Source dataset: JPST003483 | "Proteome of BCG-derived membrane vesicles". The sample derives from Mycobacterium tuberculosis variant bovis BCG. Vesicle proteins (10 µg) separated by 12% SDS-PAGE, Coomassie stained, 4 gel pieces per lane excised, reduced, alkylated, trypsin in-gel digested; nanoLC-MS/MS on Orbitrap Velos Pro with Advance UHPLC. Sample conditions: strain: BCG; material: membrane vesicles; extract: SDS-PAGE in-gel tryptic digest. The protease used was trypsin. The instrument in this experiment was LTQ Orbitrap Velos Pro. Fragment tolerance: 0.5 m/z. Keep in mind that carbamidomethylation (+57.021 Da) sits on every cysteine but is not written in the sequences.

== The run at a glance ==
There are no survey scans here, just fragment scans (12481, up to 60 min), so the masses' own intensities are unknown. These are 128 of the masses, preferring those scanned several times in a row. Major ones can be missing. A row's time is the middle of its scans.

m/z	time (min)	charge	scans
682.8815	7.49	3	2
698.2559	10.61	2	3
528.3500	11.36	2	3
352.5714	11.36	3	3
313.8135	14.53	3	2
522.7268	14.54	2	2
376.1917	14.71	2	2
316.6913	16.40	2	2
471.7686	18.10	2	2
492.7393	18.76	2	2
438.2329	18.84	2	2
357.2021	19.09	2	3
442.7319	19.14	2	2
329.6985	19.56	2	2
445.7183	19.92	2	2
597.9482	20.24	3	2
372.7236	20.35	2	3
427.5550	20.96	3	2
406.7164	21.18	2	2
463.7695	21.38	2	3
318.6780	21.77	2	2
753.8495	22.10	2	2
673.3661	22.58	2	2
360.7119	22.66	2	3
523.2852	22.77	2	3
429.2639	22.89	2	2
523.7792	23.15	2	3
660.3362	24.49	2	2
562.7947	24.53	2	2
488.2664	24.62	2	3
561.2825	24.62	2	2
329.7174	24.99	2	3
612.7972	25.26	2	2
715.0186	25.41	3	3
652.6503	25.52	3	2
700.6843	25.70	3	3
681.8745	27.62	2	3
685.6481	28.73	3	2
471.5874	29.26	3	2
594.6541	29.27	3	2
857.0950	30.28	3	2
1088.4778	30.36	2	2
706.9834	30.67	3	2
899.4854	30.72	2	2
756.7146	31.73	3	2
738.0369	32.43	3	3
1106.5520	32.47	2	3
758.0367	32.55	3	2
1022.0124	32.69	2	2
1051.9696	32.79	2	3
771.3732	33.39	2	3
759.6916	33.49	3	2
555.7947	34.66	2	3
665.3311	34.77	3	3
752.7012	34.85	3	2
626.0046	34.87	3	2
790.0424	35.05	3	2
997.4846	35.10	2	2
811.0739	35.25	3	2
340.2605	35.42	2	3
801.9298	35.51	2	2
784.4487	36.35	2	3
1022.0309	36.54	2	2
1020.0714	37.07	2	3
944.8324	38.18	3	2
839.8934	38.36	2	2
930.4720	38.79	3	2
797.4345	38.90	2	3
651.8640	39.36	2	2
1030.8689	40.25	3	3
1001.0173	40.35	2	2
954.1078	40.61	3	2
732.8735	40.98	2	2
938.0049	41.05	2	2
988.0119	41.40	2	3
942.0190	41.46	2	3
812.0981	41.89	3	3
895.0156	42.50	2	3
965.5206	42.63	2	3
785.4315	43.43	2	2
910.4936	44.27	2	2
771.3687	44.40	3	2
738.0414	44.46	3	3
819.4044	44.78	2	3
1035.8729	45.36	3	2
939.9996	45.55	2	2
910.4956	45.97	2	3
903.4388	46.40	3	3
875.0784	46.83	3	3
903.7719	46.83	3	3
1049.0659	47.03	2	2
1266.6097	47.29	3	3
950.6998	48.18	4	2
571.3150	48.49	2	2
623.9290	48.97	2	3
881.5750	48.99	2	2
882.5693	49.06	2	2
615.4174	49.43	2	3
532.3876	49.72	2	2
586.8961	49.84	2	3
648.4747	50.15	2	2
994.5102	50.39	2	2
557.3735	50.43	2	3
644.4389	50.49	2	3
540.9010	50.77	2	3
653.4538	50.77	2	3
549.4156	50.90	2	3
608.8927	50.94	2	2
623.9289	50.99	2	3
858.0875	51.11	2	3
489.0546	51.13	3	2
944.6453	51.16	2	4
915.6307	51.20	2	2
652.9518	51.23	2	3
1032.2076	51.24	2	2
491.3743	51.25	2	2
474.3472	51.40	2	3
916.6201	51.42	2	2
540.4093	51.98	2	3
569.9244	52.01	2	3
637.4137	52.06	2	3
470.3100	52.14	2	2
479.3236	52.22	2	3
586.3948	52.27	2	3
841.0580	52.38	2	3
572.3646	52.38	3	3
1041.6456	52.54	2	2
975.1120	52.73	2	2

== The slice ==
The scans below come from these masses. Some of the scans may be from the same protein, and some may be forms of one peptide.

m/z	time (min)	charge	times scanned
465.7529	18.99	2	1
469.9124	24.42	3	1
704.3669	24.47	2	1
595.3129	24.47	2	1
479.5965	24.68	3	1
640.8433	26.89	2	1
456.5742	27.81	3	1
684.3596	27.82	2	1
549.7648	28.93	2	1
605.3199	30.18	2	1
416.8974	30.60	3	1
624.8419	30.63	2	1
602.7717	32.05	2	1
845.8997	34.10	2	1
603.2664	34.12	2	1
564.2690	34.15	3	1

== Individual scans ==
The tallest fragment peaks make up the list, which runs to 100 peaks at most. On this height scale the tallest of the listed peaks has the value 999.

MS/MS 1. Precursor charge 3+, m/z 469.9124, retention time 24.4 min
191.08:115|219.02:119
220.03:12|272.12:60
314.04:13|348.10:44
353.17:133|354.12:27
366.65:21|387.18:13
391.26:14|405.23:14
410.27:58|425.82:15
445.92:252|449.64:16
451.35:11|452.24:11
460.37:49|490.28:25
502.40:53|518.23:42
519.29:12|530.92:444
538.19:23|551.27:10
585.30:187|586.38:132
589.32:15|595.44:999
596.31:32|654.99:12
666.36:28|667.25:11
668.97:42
Possible peptides:
- AFEGIASGDGTVKR (secure)
Source protein: Hydrophilic compounds import ATP-binding/permease protein BacA (bacA, P9WQI9)
Annotated peaks: y12 2+ at 595.44, y11 2+ at 530.92, y9 2+ at 445.92, b2 at 219.02, a2 at 191.08, y8 2+ at 410.27, y10 2+ at 502.40, b3 at 348.10, b5 at 518.23, y13 2+ at 668.97, a5 at 490.28, y7 2+ at 366.65, b5 13C at 519.29

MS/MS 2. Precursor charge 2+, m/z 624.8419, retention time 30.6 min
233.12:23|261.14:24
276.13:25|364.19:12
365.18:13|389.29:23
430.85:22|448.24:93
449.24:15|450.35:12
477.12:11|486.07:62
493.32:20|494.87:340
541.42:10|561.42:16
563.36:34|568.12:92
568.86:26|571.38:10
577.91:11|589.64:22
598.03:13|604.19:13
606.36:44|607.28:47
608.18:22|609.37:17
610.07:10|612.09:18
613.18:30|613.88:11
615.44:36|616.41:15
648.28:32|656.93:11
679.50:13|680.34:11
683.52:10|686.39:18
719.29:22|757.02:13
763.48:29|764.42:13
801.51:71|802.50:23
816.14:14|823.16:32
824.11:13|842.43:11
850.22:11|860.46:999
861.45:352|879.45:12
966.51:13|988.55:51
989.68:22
Possible peptides:
- LFKPSIDWSR (secure)
Source protein: Hydrophilic compounds import ATP-binding/permease protein BacA (bacA, P9WQI9)
Annotated peaks: y7 at 860.46, y7 13C at 861.45, y8 2+ at 494.87, y3 at 448.24, y9 2+ at 568.12, b7 at 801.51, y8 at 988.55, y4 at 563.36, y6 at 763.48, b2 at 261.14, b3 at 389.29, b7 13C at 802.50, a2 at 233.12, y7 2+ at 430.85, y8 13C at 989.68, y3 13C at 449.24, y6 13C at 764.42

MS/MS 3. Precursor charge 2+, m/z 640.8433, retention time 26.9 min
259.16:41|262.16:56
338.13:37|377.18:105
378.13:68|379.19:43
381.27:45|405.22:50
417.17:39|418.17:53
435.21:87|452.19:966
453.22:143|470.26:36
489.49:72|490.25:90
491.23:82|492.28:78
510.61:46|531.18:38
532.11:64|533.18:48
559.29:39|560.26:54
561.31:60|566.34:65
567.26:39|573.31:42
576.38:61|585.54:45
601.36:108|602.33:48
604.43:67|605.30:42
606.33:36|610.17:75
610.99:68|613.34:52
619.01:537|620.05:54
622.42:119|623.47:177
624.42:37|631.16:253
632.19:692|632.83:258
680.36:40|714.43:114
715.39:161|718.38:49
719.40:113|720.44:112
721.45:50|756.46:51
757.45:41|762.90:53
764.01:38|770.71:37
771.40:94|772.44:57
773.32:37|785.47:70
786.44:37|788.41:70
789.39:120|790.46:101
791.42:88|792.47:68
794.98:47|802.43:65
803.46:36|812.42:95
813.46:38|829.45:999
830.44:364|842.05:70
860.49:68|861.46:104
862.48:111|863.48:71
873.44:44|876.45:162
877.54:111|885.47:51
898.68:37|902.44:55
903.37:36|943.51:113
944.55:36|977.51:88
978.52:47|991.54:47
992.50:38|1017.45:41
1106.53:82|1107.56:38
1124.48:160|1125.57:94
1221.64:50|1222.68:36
Possible peptides:
- RFTPVIDNYR (secure)
Source protein: Hydrophilic compounds import ATP-binding/permease protein BacA (bacA, P9WQI9)
Annotated peaks: b7 at 829.45, y3 at 452.19, precursor-H2O 2+ at 632.19, b7 13C at 830.44, y7 at 876.45, y9 at 1124.48, y3 13C at 453.22, b6 at 714.43, b8 at 943.51, y7 13C at 877.54, b5 at 601.36, a3 at 377.18, b7-NH3 at 812.42, y9 13C at 1125.57, y8 at 977.51, y3-NH3 at 435.21, b9 at 1106.53, b3 at 405.22, b5 13C at 602.33, y8 13C at 978.52, a5 at 573.31, y5 at 680.36, y4 at 567.26, b7-NH3 13C at 813.46, y2 at 338.13, b8 13C at 944.55

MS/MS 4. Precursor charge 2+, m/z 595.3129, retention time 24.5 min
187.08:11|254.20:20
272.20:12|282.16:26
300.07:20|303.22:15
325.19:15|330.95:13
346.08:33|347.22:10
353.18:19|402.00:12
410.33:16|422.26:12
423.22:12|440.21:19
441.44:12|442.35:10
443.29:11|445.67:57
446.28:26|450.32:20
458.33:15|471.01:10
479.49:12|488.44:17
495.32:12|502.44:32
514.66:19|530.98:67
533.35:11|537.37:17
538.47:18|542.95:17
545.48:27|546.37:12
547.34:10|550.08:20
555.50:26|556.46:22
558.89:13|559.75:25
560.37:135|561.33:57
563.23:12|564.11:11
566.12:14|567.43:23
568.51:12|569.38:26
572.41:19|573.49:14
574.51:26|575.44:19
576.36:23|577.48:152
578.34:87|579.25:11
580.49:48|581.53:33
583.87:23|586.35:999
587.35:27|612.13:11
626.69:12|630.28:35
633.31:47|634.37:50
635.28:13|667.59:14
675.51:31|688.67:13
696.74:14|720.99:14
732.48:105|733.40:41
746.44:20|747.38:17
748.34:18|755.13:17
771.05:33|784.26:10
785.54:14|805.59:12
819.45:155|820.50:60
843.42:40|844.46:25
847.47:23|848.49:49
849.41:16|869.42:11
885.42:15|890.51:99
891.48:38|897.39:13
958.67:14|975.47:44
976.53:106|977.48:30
Against scan 1, this peptide measures about 218.10 Da lighter. Shared peaks include scan 1's y10 2+ and y11 2+. Moved by the same mass: scan 1's b5 to 300.07 (b3 here).
Possible peptides:
- EGIASGDGTVKR (secure)
Source protein: Hydrophilic compounds import ATP-binding/permease protein BacA (bacA, P9WQI9)
Annotated peaks: precursor-H2O 2+ at 586.35, y8 at 819.45, y5 at 560.37, y7 at 732.48, y9 at 890.51, y11 2+ at 530.98, y8 13C at 820.50, y5 13C at 561.33, y7 13C at 733.40, y9 13C at 891.48, b7 at 630.28, y10 2+ at 502.44, y6 at 675.51, b3-H2O at 282.16, b3 at 300.07

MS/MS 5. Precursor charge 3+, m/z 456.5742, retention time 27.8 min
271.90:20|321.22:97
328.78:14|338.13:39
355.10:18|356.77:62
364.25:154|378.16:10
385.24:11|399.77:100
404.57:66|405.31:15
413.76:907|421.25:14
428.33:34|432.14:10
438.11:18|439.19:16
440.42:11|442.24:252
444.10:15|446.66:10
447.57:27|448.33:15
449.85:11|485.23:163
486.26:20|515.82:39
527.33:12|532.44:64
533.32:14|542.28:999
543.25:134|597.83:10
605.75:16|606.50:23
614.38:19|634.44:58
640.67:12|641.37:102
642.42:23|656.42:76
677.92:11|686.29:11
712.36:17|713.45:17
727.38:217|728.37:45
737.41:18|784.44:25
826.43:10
Possible peptides:
- LRDAAEAVGFYR (secure)
Source protein: Hydrophilic compounds import ATP-binding/permease protein BacA (bacA, P9WQI9)
Annotated peaks: y4 at 542.28, b8 2+ at 413.76, b9 2+ at 442.24, b7 at 727.38, y3 at 485.23, b7 2+ at 364.25, y4 13C at 543.25, y5 at 641.37, y5 2+ or y2-NH3 at 321.22, b6 at 656.42, y6 2+ at 356.77, b7 13C at 728.37, b10 2+ at 515.82, y2 at 338.13, a4 at 428.33, y5 13C at 642.42, y3 13C at 486.26

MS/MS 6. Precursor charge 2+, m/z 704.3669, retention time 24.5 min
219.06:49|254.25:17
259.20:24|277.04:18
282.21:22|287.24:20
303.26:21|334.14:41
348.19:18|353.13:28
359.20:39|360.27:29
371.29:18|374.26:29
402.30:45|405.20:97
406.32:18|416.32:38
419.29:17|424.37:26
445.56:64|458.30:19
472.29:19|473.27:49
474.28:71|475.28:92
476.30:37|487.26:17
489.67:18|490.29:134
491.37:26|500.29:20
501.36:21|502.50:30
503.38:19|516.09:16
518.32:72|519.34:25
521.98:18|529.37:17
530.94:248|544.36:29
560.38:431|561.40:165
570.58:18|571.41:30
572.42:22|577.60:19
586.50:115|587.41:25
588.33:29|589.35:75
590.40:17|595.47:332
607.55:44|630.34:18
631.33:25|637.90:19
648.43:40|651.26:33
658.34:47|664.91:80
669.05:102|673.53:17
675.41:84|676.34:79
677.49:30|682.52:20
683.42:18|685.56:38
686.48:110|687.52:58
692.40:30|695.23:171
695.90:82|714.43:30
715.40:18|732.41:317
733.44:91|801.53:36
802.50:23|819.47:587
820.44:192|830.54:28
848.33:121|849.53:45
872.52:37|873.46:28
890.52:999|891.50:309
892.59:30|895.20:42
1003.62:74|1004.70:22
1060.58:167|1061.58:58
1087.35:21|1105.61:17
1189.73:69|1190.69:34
The same neutral mass as scan 1, at another charge and at about the same time. Recurring here: that scan's b2, b5, y11 2+, y12 2+ and y13 2+.
Possible peptides:
- AFEGIASGDGTVKR (secure)
Source protein: Hydrophilic compounds import ATP-binding/permease protein BacA (bacA, P9WQI9)
Annotated peaks: y9 at 890.52, y8 at 819.47, y5 at 560.38, y12 2+ at 595.47, y7 at 732.41, y9 13C at 891.50, y11 2+ at 530.94, y8 13C at 820.44, precursor-H2O 2+ at 695.23, y11 at 1060.58, y5 13C at 561.40, a5 at 490.29, b9 at 848.33, y12-H2O 2+ at 586.50, y13 2+ at 669.05, b4 at 405.20, y6 at 675.41, b6 at 589.35, y10 at 1003.62, b5 at 518.32, y12 at 1189.73, y11 13C at 1061.58, b2 at 219.06, b9 13C at 849.53, y3 at 402.30, y9-H2O at 872.52, y8-H2O at 801.53, y12 13C at 1190.69, y7-H2O at 714.43, b6-H2O at 571.41, b5 13C at 519.34, y10 13C at 1004.70, y2 at 303.26, b5-H2O at 500.29, b4 13C at 406.32, b6 13C at 590.40

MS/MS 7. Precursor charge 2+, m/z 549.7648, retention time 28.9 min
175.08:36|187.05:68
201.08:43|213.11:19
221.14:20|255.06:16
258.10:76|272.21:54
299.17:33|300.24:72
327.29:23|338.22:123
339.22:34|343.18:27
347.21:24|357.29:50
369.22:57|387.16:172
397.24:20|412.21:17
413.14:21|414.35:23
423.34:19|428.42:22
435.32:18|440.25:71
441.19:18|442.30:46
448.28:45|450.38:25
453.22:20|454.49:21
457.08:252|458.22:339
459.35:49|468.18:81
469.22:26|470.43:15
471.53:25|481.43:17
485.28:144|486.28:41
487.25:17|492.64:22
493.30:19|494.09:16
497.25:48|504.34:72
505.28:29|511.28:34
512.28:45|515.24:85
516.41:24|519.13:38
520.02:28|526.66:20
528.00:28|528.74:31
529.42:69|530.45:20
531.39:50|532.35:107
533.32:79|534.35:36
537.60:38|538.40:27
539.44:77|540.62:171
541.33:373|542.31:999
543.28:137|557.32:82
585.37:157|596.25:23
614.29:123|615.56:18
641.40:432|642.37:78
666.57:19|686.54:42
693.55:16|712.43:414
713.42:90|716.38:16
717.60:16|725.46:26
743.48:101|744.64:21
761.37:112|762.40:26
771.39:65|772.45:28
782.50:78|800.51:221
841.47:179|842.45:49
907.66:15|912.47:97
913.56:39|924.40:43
Compared with scan 5, the neutral mass is about 269.19 Da lighter. The peaks in common include scan 5's y2, y3, y4 and y5. Shifted by that mass: scan 5's b6 to 387.16 (b4 here), b7 to 458.22 (b5 here).
Possible peptides:
- DAAEAVGFYR (secure)
Source protein: Hydrophilic compounds import ATP-binding/permease protein BacA (bacA, P9WQI9)
Annotated peaks: y4 at 542.31, y5 at 641.40, y6 at 712.43, b5 at 458.22, y8 2+ at 457.08, y7 at 841.47, b4 at 387.16, precursor-H2O 2+ at 540.62, y3 at 485.28, y4 13C at 543.28, b7 at 614.29, y2 at 338.22, b8 at 761.37, y8 at 912.47, y6 13C at 713.42, b6 at 557.32, y3-NH3 at 468.18, y5 13C at 642.37, b3 at 258.10, b5-H2O at 440.25, b2 at 187.05, b4-H2O at 369.22, b5 13C at 459.35, y7 13C at 842.45, b9 at 924.40, y3 13C at 486.28, y8 13C at 913.56, y1 at 175.08, b8 13C at 762.40, y3-NH3 13C at 469.22, b7-H2O at 596.25, b5-H2O 13C at 441.19

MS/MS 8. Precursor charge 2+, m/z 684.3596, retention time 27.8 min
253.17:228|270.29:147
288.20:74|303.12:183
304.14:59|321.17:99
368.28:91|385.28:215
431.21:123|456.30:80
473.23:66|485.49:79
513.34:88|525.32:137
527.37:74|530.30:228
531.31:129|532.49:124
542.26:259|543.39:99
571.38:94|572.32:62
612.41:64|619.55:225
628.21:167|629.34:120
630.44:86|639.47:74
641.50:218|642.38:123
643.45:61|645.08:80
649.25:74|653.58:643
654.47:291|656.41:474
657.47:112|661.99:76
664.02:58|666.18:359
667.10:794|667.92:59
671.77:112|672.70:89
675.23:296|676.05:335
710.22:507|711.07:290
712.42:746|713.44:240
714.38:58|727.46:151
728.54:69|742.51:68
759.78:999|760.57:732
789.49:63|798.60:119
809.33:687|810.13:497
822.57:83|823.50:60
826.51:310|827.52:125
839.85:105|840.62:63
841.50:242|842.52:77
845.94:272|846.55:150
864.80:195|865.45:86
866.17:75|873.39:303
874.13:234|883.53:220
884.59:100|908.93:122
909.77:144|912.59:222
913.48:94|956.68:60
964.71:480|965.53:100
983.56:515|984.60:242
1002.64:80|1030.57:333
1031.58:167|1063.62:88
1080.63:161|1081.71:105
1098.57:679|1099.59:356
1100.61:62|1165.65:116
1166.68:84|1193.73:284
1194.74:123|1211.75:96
Same neutral mass as scan 5, in a different charge state and at about the same time. Recurring here: that scan's b6, b7, y3, y4 and y5.
Possible peptides:
- LRDAAEAVGFYR (secure)
Source protein: Hydrophilic compounds import ATP-binding/permease protein BacA (bacA, P9WQI9)
Annotated peaks: y6 at 712.42, y10 at 1098.57, y9 at 983.56, b6 at 656.41, y10 13C at 1099.59, b10 at 1030.57, b8 at 826.51, b11 at 1193.73, y4 at 542.26, y7 at 841.50, y9 13C at 984.60, y6 13C at 713.44, b2-NH3 at 253.17, y8 at 912.59, b9 at 883.53, y5 at 641.50, b3 at 385.28, b10 13C at 1031.58, b7 at 727.46, b2 at 270.29, y4-NH3 at 525.32, b8 13C at 827.52, b11 13C at 1194.74, a11 at 1165.65, b6 13C at 657.47, b9 13C at 884.59, y4 13C at 543.39, y2-NH3 at 321.17, y8 13C at 913.48, b3-NH3 at 368.28, b9-H2O at 865.45, b4 at 456.30, a10 at 1002.64, y3 at 485.49, y7 13C at 842.52, b6-NH3 at 639.47, b5 at 527.37, b7 13C at 728.54

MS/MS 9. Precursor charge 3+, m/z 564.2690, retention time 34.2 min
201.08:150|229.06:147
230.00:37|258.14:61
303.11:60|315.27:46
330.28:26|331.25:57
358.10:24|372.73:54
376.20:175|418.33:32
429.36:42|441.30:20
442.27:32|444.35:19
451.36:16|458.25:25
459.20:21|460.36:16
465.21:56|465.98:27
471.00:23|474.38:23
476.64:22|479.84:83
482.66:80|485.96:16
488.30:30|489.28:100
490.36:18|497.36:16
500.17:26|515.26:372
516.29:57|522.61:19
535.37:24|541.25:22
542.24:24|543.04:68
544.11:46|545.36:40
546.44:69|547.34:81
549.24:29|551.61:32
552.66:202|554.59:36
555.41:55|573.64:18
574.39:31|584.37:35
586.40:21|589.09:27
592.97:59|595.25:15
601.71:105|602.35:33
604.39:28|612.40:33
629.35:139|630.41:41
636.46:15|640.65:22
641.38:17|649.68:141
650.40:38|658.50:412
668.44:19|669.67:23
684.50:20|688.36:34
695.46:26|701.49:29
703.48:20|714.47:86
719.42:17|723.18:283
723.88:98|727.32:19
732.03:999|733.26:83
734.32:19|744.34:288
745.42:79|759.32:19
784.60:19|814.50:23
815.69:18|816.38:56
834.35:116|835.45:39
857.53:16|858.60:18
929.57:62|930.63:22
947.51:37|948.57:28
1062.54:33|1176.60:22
Possible peptides:
- DLFIDETIDNPDQR (secure)
Source protein: Hydrophilic compounds import ATP-binding/permease protein BacA (bacA, P9WQI9)
Annotated peaks: y12 2+ at 732.03, y11 2+ at 658.50, y4 at 515.26, y6 at 744.34, b3 at 376.20, a2 at 201.08, b2 at 229.06, y5 at 629.35, b7 at 834.35, y10 2+ at 601.71, b4 at 489.28, y8 2+ at 479.84, y6 13C at 745.42, y2 at 303.11, y4 13C at 516.29, b7-H2O at 816.38, y7 2+ at 429.36, y5 13C at 630.41, b7 13C at 835.45, b8 at 947.51, b9 at 1062.54, b8 13C at 948.57, b5 at 604.39, b10 at 1176.60, b4 13C at 490.36

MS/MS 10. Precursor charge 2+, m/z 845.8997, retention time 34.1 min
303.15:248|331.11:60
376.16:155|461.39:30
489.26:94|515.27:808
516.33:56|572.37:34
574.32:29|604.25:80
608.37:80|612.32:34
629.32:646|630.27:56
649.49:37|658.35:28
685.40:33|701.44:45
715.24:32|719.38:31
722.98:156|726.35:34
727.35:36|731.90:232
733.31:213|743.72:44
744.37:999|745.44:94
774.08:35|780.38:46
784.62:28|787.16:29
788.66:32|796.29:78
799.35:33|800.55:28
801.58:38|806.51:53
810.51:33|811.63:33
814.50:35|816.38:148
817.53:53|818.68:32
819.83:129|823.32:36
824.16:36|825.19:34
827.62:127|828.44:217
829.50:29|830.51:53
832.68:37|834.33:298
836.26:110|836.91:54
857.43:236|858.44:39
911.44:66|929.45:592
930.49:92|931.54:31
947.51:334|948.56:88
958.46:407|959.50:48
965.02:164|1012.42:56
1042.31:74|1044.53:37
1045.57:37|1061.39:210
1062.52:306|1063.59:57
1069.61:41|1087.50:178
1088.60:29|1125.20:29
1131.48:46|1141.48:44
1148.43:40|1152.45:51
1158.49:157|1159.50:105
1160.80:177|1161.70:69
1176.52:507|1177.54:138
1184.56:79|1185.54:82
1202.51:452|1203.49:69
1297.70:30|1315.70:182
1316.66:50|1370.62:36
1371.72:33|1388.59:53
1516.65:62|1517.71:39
Same neutral mass as scan 9, at another charge and at about the same time. The peaks in common include that scan's b9, b10, y2, y4, y5, y6, y11 2+ and y12 2+.
Possible peptides:
- DLFIDETIDNPDQR (secure)
Source protein: Hydrophilic compounds import ATP-binding/permease protein BacA (bacA, P9WQI9)
Annotated peaks: y6 at 744.37, y4 at 515.27, y5 at 629.32, b8-H2O at 929.45, b10 at 1176.52, y10 at 1202.51, y8 at 958.46, b8 at 947.51, b9 at 1062.52, b7 at 834.33, y2 at 303.15, y7 at 857.43, y12 2+ at 731.90, b6 at 733.31, y11 at 1315.70, y9 at 1087.50, b10-H2O at 1158.49, y12-H2O 2+ at 722.98, b3 at 376.16, b7-H2O at 816.38, b10 13C at 1177.54, y6 13C at 745.44, b4 at 489.26, b8-H2O 13C at 930.49, b8 13C at 948.56, y10-NH3 at 1185.54, b5 at 604.25, y10-H2O at 1184.56, y10 13C at 1203.49, b13 at 1516.65, b9 13C at 1063.59, y5 13C at 630.27, y4 13C at 516.33, precursor-H2O 2+ at 836.91, b12 at 1388.59, b7-H2O 13C at 817.53, y11 13C at 1316.66, y8 13C at 959.50, y7 13C at 858.44, b13 13C at 1517.71, b9-H2O at 1044.53, b12-H2O at 1370.62, y6-NH3 at 727.35, y5-NH3 at 612.32, y6-H2O at 726.35, b6-H2O at 715.24, y11-H2O at 1297.70, y9 13C at 1088.60, y11 2+ at 658.35

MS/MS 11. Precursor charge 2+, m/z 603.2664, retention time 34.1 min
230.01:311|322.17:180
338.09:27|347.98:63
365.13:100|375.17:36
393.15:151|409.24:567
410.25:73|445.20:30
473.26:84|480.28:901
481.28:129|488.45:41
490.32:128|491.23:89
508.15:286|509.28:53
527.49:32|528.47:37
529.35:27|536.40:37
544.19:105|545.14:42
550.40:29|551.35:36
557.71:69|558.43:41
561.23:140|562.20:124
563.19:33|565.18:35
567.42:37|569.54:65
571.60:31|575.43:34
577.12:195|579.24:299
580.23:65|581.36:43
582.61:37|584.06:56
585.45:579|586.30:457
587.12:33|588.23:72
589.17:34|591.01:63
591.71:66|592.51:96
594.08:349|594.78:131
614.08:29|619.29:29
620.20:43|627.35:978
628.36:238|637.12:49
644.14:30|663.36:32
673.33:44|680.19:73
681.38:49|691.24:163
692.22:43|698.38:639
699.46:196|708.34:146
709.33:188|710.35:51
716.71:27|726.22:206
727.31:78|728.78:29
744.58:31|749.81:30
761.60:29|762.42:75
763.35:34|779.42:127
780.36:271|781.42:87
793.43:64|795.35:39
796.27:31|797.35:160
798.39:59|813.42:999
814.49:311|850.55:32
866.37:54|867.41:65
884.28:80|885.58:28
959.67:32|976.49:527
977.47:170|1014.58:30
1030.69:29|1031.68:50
Possible peptides:
- N(deam)NYDAFASFR (uncertain)
- NN(deam)YDAFASFR (uncertain)
These differ only in where the modification sits.
Source protein: Hydrophilic compounds import ATP-binding/permease protein BacA (bacA, P9WQI9)
Annotated peaks for the first candidate: y7 at 813.42, y5 at 627.35, y4 at 480.28, y6 at 698.38, y3 at 409.24, y8 at 976.49, precursor-H2O 2+ at 594.08, b2 at 230.01, y7 13C at 814.49, b5 at 579.24, b4 at 508.15, b7-NH3 at 780.36, y5 13C at 628.36, b6 at 726.22, y6 13C at 699.46, b6-NH3 at 709.33, y2 at 322.17, y8 13C at 977.47, b7 at 797.35, b3 at 393.15, b6-H2O at 708.34, b5-H2O at 561.23, y4 13C at 481.28, b4-H2O at 490.32, a3 at 365.13, b7-NH3 13C at 781.42, b8 at 884.28, b6 13C at 727.31, y3 13C at 410.25, b8-NH3 at 867.41, b5 13C at 580.23, b7 13C at 798.39, b8-H2O at 866.37, b4 13C at 509.28, b6-NH3 13C at 710.35, y7-H2O at 795.35, b3-H2O at 375.17

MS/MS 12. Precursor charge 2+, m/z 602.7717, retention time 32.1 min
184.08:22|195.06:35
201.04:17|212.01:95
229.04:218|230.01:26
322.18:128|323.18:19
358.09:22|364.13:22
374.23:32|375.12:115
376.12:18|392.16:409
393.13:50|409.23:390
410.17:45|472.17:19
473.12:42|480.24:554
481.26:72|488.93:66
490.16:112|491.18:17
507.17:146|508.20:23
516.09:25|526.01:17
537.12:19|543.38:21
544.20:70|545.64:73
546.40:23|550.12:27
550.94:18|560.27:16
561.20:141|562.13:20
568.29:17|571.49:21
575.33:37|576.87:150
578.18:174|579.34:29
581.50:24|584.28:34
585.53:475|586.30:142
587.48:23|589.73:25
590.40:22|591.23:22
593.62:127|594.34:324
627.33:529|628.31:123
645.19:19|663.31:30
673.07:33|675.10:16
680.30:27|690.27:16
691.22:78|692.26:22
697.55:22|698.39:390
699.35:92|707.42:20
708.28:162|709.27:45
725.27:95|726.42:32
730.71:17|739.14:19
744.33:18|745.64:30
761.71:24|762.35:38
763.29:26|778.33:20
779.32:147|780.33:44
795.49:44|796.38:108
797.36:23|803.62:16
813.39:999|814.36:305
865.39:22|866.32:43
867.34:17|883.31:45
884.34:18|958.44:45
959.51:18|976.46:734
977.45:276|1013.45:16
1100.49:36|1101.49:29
Possible peptides:
- NNYDAFASFR (secure)
Source protein: Hydrophilic compounds import ATP-binding/permease protein BacA (bacA, P9WQI9)
Annotated peaks: y7 at 813.39, y8 at 976.46, y4 at 480.24, y5 at 627.33, b3 at 392.16, y6 at 698.39, y3 at 409.23, y7 13C at 814.36, y8 13C at 977.45, b2 at 229.04, b5 at 578.18, b6-NH3 at 708.28, b7-NH3 at 779.32, b4 at 507.17, b5-NH3 at 561.20, y2 at 322.18, precursor-H2O 2+ at 593.62, y5 13C at 628.31, b3-NH3 at 375.12, b4-NH3 at 490.16, b7 or y7-NH3 at 796.38, b2-NH3 at 212.01, b6 at 725.27, y6 13C at 699.35, y4 13C at 481.26, b3 13C at 393.13, b6-NH3 13C at 709.27, b8 at 883.31, y8-H2O at 958.44, y3 13C at 410.17, b7-NH3 13C at 780.33, b8-NH3 at 866.32, b3-H2O at 374.23, b6 13C at 726.42, b5 13C at 579.34, y6-H2O at 680.30, b4 13C at 508.20, a3 at 364.13, b8-H2O at 865.39, b7-H2O at 778.33, b5-NH3 13C at 562.13, b3-NH3 13C at 376.12, b8 13C at 884.34, b4-NH3 13C at 491.18, b8-NH3 13C at 867.34

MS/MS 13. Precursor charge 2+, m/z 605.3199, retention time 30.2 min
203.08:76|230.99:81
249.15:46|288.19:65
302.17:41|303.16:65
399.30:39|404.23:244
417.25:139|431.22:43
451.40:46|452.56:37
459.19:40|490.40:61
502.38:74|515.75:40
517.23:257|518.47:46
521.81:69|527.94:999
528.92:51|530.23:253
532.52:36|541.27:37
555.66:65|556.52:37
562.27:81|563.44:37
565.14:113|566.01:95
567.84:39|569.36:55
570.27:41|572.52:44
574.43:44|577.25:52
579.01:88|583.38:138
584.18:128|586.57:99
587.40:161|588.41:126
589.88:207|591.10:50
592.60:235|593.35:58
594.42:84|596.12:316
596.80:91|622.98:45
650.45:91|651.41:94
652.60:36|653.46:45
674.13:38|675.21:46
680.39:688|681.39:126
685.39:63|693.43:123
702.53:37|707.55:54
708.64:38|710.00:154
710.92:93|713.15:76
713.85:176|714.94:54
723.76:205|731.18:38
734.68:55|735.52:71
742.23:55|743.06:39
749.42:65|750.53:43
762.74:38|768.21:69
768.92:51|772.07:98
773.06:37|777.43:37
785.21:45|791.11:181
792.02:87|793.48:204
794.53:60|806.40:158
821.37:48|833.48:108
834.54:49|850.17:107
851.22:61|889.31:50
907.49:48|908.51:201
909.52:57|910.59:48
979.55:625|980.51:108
Possible peptides:
- VMADIYLTQR (secure)
Source protein: Hydrophilic compounds import ATP-binding/permease protein BacA (bacA, P9WQI9)
Annotated peaks: y5 at 680.39, y8 at 979.55, precursor-H2O 2+ at 596.12, y4 at 517.23, b5 at 530.23, y3 at 404.23, y6 at 793.48, y7 at 908.51, b7 at 806.40, b4 at 417.25, y5 13C at 681.39, b6 at 693.43, y8 13C at 980.51, b2 at 230.99, a2 at 203.08, y2 at 303.16, y6 13C at 794.53, y7 13C at 909.52, b8 at 907.49, b3 at 302.17

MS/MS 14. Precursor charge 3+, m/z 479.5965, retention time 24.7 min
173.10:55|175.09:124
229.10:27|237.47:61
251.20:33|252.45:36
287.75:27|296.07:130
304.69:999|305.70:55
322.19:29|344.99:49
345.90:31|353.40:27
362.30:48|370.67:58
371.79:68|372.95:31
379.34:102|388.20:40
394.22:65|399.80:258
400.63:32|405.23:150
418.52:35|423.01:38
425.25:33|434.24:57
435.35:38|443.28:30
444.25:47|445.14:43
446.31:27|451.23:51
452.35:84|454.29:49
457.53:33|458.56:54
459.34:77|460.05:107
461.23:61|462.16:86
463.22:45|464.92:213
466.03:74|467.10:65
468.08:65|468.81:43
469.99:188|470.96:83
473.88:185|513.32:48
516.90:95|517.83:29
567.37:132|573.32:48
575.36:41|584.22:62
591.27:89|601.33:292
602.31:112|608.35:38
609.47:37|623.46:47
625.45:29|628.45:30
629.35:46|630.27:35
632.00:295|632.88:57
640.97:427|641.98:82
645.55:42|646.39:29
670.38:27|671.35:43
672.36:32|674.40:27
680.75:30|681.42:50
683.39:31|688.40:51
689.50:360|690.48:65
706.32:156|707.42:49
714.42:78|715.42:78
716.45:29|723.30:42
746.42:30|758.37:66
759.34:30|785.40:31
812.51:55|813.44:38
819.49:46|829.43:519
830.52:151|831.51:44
Compared with scan 3, the neutral mass is about 156.10 Da heavier. Recurring here: that scan's b3, b5, b6 and b7. Shifted by that mass: scan 3's y3 to 608.35 (y4 here), y4 to 723.30 (y5 here).
Possible peptides:
- RFTPVIDNYRR (secure)
Source protein: Hydrophilic compounds import ATP-binding/permease protein BacA (bacA, P9WQI9)
Annotated peaks: y4 2+ at 304.69, b7 at 829.43, y10 2+ at 640.97, b10 2+ or y10-H2O 2+ at 632.00, b5 at 601.33, precursor-H2O 3+ at 473.88, y5-NH3 at 706.32, b7 13C at 830.52, b3 at 405.23, y9 2+ at 567.37, y1 at 175.09, b5 13C at 602.31, y8 2+ at 516.90, y4-NH3 at 591.27, b6 at 714.42, y5-NH3 13C at 707.42, y5 at 723.30, y4 at 608.35

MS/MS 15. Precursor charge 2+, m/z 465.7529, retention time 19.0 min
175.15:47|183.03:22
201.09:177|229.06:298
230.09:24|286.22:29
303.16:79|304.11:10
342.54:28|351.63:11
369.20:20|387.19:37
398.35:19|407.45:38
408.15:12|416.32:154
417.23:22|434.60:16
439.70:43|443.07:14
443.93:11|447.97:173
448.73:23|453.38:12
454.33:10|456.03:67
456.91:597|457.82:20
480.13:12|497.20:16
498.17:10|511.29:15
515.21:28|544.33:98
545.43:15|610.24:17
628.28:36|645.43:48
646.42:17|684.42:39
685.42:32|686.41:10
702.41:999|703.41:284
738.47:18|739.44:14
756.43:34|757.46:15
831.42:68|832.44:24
Possible peptides:
- VEGTQLQR (secure)
Source protein: Hydrophilic compounds import ATP-binding/permease protein BacA (bacA, P9WQI9)
Annotated peaks: y6 at 702.41, precursor-H2O 2+ at 456.91, b2 at 229.06, y6 13C at 703.41, a2 at 201.09, y3 at 416.32, y4 at 544.33, y2 at 303.16, y7 at 831.42, y5 at 645.43, y1 at 175.15, y6-H2O at 684.42, b4 at 387.19, b7 at 756.43, b5 at 515.21, y7 13C at 832.44, y3 13C at 417.23, y5 13C at 646.42, b7 13C at 757.46, y4 13C at 545.43

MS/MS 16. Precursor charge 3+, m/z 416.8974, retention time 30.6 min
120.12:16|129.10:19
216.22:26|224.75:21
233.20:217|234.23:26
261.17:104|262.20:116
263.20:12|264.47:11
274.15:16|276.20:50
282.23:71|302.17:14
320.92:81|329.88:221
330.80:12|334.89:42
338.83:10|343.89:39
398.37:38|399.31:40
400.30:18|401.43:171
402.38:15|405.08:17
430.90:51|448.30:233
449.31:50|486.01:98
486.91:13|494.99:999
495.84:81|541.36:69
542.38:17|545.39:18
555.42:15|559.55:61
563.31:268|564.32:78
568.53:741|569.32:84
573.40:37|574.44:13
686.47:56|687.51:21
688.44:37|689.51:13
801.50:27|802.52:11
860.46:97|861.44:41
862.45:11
Same neutral mass as scan 2, at another charge and at about the same time. Shared peaks include scan 2's b2, b7, y3, y4, y7, y7 2+, y8 2+ and y9 2+.
Possible peptides:
- LFKPSIDWSR (secure)
Source protein: Hydrophilic compounds import ATP-binding/permease protein BacA (bacA, P9WQI9)
Annotated peaks: y8 2+ at 494.99, y9 2+ at 568.53, y4 at 563.31, y3 at 448.30, y5-H2O 2+ at 329.88, a2 at 233.20, b7 2+ at 401.43, y2 at 262.20, b2 at 261.17, y8-H2O 2+ or b8-NH3 2+ at 486.01, y7 at 860.46, y4 13C at 564.32, y4 2+ at 282.23, b6 at 686.47, y7 2+ at 430.90, y3 13C at 449.31, b6-H2O 2+ at 334.89, y7 13C at 861.44, b6 2+ at 343.89, b5 at 573.40, b7 at 801.50, b6 13C at 687.51, y3 2+ at 224.75, b5 13C at 574.44, b7 13C at 802.52

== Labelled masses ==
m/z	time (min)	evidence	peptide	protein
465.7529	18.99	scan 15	VEGTQLQR	bacA
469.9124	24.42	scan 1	AFEGIASGDGTVKR	bacA
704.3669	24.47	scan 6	AFEGIASGDGTVKR	bacA
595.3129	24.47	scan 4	EGIASGDGTVKR	bacA
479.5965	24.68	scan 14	RFTPVIDNYRR	bacA
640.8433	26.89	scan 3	RFTPVIDNYR	bacA
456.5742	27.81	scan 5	LRDAAEAVGFYR	bacA
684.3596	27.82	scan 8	LRDAAEAVGFYR	bacA
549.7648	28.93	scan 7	DAAEAVGFYR	bacA
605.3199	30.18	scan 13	VMADIYLTQR	bacA
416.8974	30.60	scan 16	LFKPSIDWSR	bacA
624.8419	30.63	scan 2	LFKPSIDWSR	bacA
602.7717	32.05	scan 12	NNYDAFASFR	bacA
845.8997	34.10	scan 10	DLFIDETIDNPDQR	bacA
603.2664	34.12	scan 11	N(deam)NYDAFASFR (site uncertain)	bacA
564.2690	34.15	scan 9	DLFIDETIDNPDQR	bacA

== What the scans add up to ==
- Scans 1, 2, 3, 4, 5, 6, 7, 8, 9, 10, 11, 12, 13, 14, 15 and 16: 11 peptides of Hydrophilic compounds import ATP-binding/permease protein BacA (bacA, P9WQI9). These scans cover residues 5-14, 102-115, 139-148, 174-187, 293-304, 308-326 and 386-395 of its 639 residues.